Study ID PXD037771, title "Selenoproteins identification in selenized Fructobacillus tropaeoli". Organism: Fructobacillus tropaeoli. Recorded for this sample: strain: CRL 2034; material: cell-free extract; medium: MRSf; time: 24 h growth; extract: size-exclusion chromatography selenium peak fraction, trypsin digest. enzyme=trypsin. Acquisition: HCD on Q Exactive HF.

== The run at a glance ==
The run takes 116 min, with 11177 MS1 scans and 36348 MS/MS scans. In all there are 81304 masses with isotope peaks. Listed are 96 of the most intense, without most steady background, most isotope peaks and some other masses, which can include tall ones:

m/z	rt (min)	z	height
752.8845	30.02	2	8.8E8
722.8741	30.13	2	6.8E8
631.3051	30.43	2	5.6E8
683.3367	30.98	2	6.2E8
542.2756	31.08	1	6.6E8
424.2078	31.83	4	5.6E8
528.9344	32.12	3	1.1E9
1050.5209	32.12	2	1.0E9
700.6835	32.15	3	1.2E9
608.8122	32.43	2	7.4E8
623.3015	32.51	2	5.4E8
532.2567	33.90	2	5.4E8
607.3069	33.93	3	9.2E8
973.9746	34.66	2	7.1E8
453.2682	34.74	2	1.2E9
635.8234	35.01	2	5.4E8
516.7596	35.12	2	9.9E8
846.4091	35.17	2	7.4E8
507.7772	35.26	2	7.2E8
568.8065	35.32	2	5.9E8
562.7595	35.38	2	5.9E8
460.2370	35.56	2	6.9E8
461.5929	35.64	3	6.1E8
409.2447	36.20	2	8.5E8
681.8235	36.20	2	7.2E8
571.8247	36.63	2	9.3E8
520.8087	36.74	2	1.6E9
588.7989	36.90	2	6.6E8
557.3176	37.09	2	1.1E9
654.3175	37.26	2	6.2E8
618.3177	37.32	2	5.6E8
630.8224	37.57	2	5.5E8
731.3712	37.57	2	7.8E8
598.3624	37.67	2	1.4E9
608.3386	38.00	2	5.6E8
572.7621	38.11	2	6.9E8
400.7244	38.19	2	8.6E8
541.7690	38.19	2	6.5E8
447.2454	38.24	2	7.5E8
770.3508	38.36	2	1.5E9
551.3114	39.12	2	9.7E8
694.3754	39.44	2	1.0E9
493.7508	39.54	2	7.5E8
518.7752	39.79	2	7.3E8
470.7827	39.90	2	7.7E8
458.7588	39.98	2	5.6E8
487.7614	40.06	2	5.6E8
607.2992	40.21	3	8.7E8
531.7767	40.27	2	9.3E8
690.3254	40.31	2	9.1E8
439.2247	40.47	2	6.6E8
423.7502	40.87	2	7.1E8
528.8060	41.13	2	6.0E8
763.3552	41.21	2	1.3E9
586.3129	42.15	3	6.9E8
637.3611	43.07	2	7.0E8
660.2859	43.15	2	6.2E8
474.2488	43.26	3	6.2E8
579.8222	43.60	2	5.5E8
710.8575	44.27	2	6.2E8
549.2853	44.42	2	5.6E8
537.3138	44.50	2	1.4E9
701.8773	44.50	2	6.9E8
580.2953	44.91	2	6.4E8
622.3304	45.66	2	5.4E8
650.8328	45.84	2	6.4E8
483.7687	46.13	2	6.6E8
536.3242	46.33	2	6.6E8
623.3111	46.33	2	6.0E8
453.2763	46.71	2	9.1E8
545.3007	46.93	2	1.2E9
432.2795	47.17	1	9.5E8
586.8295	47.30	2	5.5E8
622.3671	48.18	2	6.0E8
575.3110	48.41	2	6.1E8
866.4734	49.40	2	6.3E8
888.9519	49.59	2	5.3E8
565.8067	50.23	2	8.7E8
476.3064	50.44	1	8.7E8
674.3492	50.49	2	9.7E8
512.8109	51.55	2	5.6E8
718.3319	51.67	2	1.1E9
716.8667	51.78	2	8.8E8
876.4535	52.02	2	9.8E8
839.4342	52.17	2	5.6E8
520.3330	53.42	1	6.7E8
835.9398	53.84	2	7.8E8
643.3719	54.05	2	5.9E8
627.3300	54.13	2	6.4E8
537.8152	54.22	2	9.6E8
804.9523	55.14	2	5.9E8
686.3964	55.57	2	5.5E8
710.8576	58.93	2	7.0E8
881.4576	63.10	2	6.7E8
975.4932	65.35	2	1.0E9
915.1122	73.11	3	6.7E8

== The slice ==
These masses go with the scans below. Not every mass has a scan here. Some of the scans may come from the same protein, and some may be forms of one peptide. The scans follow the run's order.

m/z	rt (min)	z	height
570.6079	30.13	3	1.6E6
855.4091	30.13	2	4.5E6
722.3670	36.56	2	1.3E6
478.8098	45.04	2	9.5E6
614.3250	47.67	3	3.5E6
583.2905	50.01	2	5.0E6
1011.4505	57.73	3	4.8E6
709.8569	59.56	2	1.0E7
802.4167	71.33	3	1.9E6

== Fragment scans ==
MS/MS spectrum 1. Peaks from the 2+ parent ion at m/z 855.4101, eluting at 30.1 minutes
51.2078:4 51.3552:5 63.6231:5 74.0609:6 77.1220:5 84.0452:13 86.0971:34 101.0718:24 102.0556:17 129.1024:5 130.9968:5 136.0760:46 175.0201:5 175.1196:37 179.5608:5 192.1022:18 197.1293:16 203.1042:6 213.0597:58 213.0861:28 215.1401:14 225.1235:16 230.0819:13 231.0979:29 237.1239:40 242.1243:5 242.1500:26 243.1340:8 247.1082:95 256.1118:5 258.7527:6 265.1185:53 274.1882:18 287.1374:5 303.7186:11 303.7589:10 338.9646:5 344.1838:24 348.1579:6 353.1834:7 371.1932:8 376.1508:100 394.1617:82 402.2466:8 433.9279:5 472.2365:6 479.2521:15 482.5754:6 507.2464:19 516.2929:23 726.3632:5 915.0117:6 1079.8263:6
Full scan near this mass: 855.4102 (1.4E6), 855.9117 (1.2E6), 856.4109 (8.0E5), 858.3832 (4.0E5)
What each peak is:
* 175.1196 = y1
* 274.1882 = y2
* 402.2466 = y3
* 516.2929 = y4
* 265.1185 = b2
* 394.1617 = b3
* 507.2464 = b4
* 247.1082 = b2-H2O
* 376.1508 = b3-H2O
* 237.1239 = a2
* 479.2521 = a4
* 203.1042 = internal-TE-CO
* 213.0861 = internal-TE-H2O
* 215.1401 = internal-EL-CO
* 225.1235 = internal-EL-H2O
* 231.0979 = internal-TE
* 242.1500 = internal-LQ
* 243.1340 = internal-EL
* 287.1374 = internal-QGT
* 344.1838 = internal-TEL
* 353.1834 = internal-ELQ-H2O
* 371.1932 = internal-ELQ
* 74.0609 = imm(T)
* 84.0452 = imm(E-H2O)
* 86.0971 = imm(L/I)
* 101.0718 = imm(Q)
* 102.0556 = imm(E)
* 136.0760 = imm(Y)
Top hit: YTELQGTSGQENQVR (confidence 99%)
Source protein: Aminopeptidase FrvX (FrvX) (R53137_KAKDMLNK_00449, A0ABM9MQL8)

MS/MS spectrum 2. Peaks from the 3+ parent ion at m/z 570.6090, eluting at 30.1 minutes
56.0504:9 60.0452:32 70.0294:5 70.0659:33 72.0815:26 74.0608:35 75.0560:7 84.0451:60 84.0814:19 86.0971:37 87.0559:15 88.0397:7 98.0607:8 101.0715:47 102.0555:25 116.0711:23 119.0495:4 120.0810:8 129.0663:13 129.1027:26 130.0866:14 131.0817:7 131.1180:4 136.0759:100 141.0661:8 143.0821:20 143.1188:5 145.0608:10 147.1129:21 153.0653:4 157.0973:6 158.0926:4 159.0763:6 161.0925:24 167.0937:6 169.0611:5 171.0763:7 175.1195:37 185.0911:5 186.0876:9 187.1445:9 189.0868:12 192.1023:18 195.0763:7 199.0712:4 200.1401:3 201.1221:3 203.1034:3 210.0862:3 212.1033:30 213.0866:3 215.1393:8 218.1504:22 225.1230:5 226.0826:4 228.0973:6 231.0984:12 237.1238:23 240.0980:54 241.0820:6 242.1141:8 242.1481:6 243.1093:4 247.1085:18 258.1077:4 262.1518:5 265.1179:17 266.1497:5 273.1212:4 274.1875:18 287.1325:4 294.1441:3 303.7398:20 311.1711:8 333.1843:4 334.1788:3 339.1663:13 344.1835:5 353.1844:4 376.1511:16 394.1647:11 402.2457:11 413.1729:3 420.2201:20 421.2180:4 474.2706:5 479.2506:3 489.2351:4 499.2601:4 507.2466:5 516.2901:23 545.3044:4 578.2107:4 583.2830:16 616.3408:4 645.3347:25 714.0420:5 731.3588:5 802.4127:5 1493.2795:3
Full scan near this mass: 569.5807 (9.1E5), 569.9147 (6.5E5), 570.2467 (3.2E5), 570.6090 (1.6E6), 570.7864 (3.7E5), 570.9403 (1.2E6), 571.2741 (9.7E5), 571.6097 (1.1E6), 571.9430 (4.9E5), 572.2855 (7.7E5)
Same neutral mass as scan 1, in a different charge state and at about the same time. Recurring here: that scan's b2, b3, b4, y1, y2, y3 and y4.
What each peak is:
* 175.1195 = y1
* 274.1875 = y2
* 402.2457 = y3
* 516.2901 = y4
* 645.3347 = y5
* 265.1179 = b2
* 394.1647 = b3
* 507.2466 = b4
* 158.0926 = y1-NH3
* 499.2601 = y4-NH3
* 247.1085 = b2-H2O
* 376.1511 = b3-H2O
* 489.2351 = b4-H2O
* 237.1238 = a2
* 479.2506 = a4
* 273.1212 = internal-SGQ
* 344.1835 = internal-TEL
* 60.0452 = imm(S)
* 72.0815 = imm(V)
* 74.0608 = imm(T)
* 84.0451 = imm(E-H2O)
* 86.0971 = imm(L/I)
* 87.0559 = imm(N)
* 101.0715 = imm(Q)
* 102.0555 = imm(E)
* 136.0759 = imm(Y)
Top hit: YTELQGTSGQENQVR (confidence 99%)
Source protein: Aminopeptidase FrvX (FrvX) (R53137_KAKDMLNK_00449, A0ABM9MQL8)

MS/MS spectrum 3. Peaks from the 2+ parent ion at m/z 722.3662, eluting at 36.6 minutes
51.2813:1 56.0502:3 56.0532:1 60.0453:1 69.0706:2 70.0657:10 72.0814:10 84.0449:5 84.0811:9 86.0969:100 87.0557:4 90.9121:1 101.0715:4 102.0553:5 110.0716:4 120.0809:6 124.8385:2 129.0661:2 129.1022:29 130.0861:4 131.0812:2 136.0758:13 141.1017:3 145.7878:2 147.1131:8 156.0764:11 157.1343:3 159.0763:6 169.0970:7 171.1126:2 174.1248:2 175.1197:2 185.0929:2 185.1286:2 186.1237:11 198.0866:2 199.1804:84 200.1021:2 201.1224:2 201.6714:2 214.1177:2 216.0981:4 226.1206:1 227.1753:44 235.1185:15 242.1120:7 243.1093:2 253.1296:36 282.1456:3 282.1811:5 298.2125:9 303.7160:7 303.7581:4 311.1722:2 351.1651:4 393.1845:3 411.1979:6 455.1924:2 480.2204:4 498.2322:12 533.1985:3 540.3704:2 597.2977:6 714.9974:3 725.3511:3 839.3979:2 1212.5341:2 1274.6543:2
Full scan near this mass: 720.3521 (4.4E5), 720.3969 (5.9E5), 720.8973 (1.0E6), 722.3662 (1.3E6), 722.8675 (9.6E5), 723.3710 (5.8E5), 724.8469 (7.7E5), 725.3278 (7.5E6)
What each peak is:
* 156.0764 = y1
* 253.1296 = y2
* 411.1979 = y4
* 498.2322 = y5
* 597.2977 = y6
* 725.3511 = y8
* 839.3979 = y9
* 227.1753 = b2
* 298.2125 = b3
* 235.1185 = y2-H2O
* 393.1845 = y4-H2O
* 480.2204 = y5-H2O
* 199.1804 = a2
* 101.0715 = internal-GA-CO
* 129.0661 = internal-GA
* 131.0812 = internal-AS-CO
* 157.1343 = internal-IA-CO
* 159.0763 = internal-AS
* 171.1126 = internal-AV
* 185.1286 = internal-IA
* 198.0866 = internal-ASG-H2O
* 216.0981 = internal-ASG
* 243.1093 = internal-NGA
* 60.0453 = imm(S)
* 70.0657 = imm(P)
* 72.0814 = imm(V)
* 86.0969 = imm(L/I)
* 87.0557 = imm(N)
* 110.0716 = imm(H)
* 136.0758 = imm(Y)
Top hit: IIASGYNGAVSGTPH (confidence 99%)
Source protein: Deoxycytidylate deaminase (ComEB) (R53137_KAKDMLNK_01345, A0ABM9MZT7)

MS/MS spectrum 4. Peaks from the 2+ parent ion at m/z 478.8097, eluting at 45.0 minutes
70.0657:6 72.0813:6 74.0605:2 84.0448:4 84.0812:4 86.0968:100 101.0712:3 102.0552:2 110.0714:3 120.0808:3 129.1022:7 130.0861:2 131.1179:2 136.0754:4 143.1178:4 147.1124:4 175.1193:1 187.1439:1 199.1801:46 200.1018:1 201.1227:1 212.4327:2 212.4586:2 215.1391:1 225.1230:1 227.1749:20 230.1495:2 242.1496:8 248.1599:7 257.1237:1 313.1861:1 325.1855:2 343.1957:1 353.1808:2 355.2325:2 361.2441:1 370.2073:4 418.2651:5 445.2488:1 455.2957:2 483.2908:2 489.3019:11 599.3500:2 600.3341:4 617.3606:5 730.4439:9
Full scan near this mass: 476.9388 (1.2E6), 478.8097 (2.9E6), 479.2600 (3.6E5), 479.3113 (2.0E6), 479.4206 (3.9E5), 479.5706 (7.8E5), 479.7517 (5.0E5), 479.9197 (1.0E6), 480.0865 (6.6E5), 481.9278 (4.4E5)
What each peak is:
* 147.1124 = y1
* 248.1599 = y2
* 361.2441 = y3
* 418.2651 = y4
* 489.3019 = y5
* 617.3606 = y6
* 730.4439 = y7
* 227.1749 = b2
* 129.1022 = y1-H2O
* 130.0861 = y1-NH3
* 230.1495 = y2-H2O
* 201.1227 = y4-NH3++
* 599.3500 = y6-H2O
* 600.3341 = y6-NH3
* 199.1801 = a2
* 187.1439 = internal-IT-CO
* 200.1018 = internal-QA
* 215.1391 = internal-IT
* 242.1496 = internal-LQ
* 257.1237 = internal-QAG
* 313.1861 = internal-LQA
* 343.1957 = internal-AGIT
* 355.2325 = internal-LLQ
* 370.2073 = internal-LQAG
* 74.0605 = imm(T)
* 84.0448 = imm(Q-NH3)
* 84.0812 = imm(K-NH3)
* 86.0968 = imm(L/I)
* 101.0712 = imm(Q)
Top hit: LLLQAGITK (confidence 99%)
Source protein: Deoxycytidylate deaminase (ComEB) (R53137_KAKDMLNK_01345, A0ABM9MZT7)

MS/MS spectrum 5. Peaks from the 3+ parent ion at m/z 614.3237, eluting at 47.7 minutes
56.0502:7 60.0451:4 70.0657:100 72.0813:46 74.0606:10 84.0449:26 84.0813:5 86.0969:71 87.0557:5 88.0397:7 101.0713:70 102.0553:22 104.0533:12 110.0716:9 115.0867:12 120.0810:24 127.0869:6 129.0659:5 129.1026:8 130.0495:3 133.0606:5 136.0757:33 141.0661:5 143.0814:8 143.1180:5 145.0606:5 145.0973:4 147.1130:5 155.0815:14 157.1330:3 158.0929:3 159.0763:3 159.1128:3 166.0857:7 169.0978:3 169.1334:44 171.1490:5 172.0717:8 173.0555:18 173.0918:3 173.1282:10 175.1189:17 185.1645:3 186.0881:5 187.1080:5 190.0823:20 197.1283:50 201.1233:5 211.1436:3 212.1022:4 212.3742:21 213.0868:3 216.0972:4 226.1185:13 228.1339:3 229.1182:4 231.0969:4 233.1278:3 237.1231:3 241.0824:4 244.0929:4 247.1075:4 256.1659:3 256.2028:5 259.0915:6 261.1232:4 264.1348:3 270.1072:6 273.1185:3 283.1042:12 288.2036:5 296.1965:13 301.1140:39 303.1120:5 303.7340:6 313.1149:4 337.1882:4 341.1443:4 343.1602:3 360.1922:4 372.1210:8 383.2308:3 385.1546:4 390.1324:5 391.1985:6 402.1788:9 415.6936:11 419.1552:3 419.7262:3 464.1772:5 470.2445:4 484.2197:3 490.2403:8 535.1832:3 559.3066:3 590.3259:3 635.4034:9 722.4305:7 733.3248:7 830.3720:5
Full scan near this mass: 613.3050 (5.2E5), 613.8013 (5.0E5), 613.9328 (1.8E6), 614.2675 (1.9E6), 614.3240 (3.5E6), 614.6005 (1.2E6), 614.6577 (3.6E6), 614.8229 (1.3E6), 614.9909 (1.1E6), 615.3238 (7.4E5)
What each peak is:
* 175.1189 = y1
* 288.2036 = y2
* 635.4034 = y5
* 722.4305 = y6
* 173.0555 = b2
* 301.1140 = b3
* 464.1772 = b4
* 158.0929 = y1-NH3
* 283.1042 = b3-H2O
* 88.0397 = a1
* 145.0606 = a2
* 273.1185 = a3
* 296.1965 = internal-PVV
* 360.1922 = internal-YPV
* 383.2308 = internal-PVVS
* 60.0451 = imm(S)
* 70.0657 = imm(P)
* 72.0813 = imm(V)
* 84.0449 = imm(Q-NH3)
* 86.0969 = imm(L/I)
* 101.0713 = imm(Q)
* 110.0716 = imm(H)
* 136.0757 = imm(Y)
Top hit: DGQYPVVSSSVSPHLLR (confidence 90%)
Source protein: Aminopeptidase FrvX (FrvX) (R53137_KAKDMLNK_00449, A0ABM9MQL8)

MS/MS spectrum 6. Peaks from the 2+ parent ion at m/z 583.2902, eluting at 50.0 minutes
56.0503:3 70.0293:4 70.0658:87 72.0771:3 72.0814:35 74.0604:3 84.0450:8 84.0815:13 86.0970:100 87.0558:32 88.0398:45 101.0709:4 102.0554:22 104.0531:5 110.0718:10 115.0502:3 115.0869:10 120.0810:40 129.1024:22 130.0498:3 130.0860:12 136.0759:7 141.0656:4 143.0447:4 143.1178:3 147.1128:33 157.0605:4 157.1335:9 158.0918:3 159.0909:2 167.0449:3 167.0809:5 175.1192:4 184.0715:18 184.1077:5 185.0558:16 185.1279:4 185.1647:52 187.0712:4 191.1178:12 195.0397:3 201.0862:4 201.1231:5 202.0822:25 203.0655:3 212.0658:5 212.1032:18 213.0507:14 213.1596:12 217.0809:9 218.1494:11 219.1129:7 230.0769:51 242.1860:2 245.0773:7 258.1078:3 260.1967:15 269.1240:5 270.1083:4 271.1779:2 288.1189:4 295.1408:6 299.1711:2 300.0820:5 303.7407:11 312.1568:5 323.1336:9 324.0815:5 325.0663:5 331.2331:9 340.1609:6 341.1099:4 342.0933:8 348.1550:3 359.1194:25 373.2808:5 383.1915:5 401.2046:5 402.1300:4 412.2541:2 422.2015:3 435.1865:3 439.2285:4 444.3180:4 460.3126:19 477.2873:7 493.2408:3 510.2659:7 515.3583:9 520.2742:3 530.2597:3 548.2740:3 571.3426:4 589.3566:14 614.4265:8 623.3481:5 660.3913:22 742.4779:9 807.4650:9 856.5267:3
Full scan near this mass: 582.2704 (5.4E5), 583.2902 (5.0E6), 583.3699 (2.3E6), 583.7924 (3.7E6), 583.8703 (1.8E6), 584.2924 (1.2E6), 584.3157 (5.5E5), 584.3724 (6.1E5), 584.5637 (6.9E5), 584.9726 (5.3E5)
What each peak is:
* 147.1128 = y1
* 260.1967 = y2
* 373.2808 = y3
* 460.3126 = y4
* 589.3566 = y5
* 660.3913 = y6
* 807.4650 = y7
* 230.0769 = b2
* 359.1194 = b3
* 129.1024 = y1-H2O
* 130.0860 = y1-NH3
* 242.1860 = y2-H2O
* 571.3426 = y5-H2O
* 212.0658 = b2-H2O
* 213.0507 = b2-NH3
* 341.1099 = b3-H2O
* 342.0933 = b3-NH3
* 87.0558 = a1
* 202.0822 = a2
* 270.1083 = internal-AES-H2O
* 288.1189 = internal-AES
* 348.1550 = internal-EFA
* 401.2046 = internal-AESL
* 435.1865 = internal-FAES
* 84.0450 = imm(E-H2O)
* 84.0815 = imm(K-NH3)
* 86.0970 = imm(L/I)
* 88.0398 = imm(D)
* 102.0554 = imm(E)
* 120.0810 = imm(F)
Top hit: NDEFAESLLK (confidence 99%)
Source protein: Deoxycytidylate deaminase (ComEB) (R53137_KAKDMLNK_01345, A0ABM9MZT7)

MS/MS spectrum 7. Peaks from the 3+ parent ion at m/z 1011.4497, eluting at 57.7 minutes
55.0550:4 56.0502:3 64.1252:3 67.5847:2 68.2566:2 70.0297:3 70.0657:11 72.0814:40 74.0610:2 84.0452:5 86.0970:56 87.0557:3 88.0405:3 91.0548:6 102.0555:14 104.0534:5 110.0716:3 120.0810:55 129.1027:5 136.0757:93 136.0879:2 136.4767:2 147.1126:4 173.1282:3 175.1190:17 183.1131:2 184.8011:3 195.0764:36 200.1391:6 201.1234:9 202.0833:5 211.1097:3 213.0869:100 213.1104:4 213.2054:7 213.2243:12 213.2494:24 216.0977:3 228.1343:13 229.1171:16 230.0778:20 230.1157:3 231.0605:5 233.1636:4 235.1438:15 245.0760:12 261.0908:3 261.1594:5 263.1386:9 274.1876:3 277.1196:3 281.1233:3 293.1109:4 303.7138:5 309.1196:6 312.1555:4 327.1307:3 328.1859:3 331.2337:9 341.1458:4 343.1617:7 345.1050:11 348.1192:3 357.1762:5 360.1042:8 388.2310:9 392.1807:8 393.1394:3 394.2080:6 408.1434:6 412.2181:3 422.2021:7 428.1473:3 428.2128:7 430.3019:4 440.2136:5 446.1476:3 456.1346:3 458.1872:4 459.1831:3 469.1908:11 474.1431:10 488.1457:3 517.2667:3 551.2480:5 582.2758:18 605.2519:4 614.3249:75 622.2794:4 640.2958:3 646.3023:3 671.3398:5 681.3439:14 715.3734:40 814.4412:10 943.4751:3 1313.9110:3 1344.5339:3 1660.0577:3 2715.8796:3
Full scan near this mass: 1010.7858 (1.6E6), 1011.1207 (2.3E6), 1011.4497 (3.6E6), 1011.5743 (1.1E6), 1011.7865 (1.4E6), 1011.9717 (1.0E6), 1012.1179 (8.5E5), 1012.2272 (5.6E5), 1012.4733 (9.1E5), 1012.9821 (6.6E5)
What each peak is: no assignments
Top hit: no confident match

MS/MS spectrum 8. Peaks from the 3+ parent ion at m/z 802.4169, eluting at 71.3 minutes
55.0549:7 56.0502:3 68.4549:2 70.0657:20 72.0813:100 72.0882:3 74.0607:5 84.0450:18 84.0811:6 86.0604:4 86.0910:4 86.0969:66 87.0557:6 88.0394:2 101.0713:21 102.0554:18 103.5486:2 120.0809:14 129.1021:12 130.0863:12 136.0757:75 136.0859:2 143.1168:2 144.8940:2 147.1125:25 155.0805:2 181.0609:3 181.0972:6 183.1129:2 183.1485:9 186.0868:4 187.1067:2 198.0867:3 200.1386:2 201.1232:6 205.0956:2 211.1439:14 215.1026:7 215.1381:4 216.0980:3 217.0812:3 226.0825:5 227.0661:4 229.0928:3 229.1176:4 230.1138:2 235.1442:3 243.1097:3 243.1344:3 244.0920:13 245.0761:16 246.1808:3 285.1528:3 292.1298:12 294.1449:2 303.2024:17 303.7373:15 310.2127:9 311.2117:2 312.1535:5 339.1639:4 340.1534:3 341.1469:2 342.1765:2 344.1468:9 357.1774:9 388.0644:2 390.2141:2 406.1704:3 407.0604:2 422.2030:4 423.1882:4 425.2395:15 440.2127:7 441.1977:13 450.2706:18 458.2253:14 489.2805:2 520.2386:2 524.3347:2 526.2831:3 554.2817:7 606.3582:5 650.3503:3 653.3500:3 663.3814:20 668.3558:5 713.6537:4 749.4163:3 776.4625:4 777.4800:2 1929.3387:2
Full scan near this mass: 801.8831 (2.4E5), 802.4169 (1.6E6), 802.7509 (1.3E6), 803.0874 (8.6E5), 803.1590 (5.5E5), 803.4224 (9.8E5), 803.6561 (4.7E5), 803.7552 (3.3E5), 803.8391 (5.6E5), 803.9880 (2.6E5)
What each peak is:
* 147.1125 = y1
* 74.0607 = y1++
* 246.1808 = y2
* 303.2024 = y3
* 450.2706 = y4
* 606.3582 = y6
* 663.3814 = y7
* 776.4625 = y8
* 244.0920 = b2
* 357.1774 = b3
* 458.2253 = b4
* 668.3558 = b6
* 129.1021 = y1-H2O
* 130.0863 = y1-NH3
* 226.0825 = b2-H2O
* 227.0661 = b2-NH3
* 339.1639 = b3-H2O
* 340.1534 = b3-NH3
* 440.2127 = b4-H2O
* 441.1977 = b4-NH3
* 650.3503 = b6-H2O
* 749.4163 = b7-H2O
* 101.0713 = a1
* 216.0980 = a2
* 183.1485 = internal-PL-CO
* 187.1067 = internal-VD-CO
* 201.1232 = internal-DL-CO
* 205.0956 = internal-FG
* 211.1439 = internal-PL
* 215.1026 = internal-VD
* 215.1381 = internal-LT
* 217.0812 = internal-DE-CO
* 229.0928 = internal-NN
* 229.1176 = internal-DL
* 243.1097 = internal-QN
* 245.0761 = internal-DE
* 285.1528 = internal-NLG
* 292.1298 = internal-YQ
* 310.2127 = internal-PLV
* 342.1765 = internal-NNL
* 344.1468 = internal-VDE
* 406.1704 = internal-YQN
* 425.2395 = internal-PLVD
* 520.2386 = internal-EVYQ
* 554.2817 = internal-PLVDE
* 653.3500 = internal-PLVDEV
* 70.0657 = imm(P)
* 72.0813 = imm(V)
* 84.0450 = imm(E-H2O)
* 84.0811 = imm(K-NH3)
* 86.0969 = imm(L/I)
* 87.0557 = imm(N)
* 88.0394 = imm(D)
* 102.0554 = imm(E)
* 120.0809 = imm(F)
* 136.0757 = imm(Y)
Top hit: QDLTPLVDEVYQNNLGGVFGVK (confidence 99%)
Source protein: Aminopeptidase FrvX (FrvX) (R53137_KAKDMLNK_00449, A0ABM9MQL8)

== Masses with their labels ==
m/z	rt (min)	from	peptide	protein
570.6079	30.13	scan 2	YTELQGTSGQENQVR	Aminopeptidase FrvX (FrvX) (A0ABM9MQL8)
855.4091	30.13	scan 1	YTELQGTSGQENQVR	Aminopeptidase FrvX (FrvX) (A0ABM9MQL8)
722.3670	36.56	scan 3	IIASGYNGAVSGTPH	Deoxycytidylate deaminase (ComEB) (A0ABM9MZT7)
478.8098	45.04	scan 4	LLLQAGITK	Deoxycytidylate deaminase (ComEB) (A0ABM9MZT7)
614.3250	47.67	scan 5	DGQYPVVSSSVSPHLLR	Aminopeptidase FrvX (FrvX) (A0ABM9MQL8)
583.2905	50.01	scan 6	NDEFAESLLK	Deoxycytidylate deaminase (ComEB) (A0ABM9MZT7)
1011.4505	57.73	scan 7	no label	-
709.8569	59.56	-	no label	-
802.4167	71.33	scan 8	QDLTPLVDEVYQNNLGGVFGVK	Aminopeptidase FrvX (FrvX) (A0ABM9MQL8)

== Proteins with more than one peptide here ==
- Scans 1, 2, 5 and 8: 3 peptides of Aminopeptidase FrvX (FrvX) (R53137_KAKDMLNK_00449, A0ABM9MQL8). These scans cover residues 12-26, 31-52 and 107-123 of its 357 residues.
- Scans 3, 4 and 6: 3 peptides of Deoxycytidylate deaminase (ComEB) (R53137_KAKDMLNK_01345, A0ABM9MZT7). These scans cover residues 40-54, 106-114 and 123-132 of its 159 residues.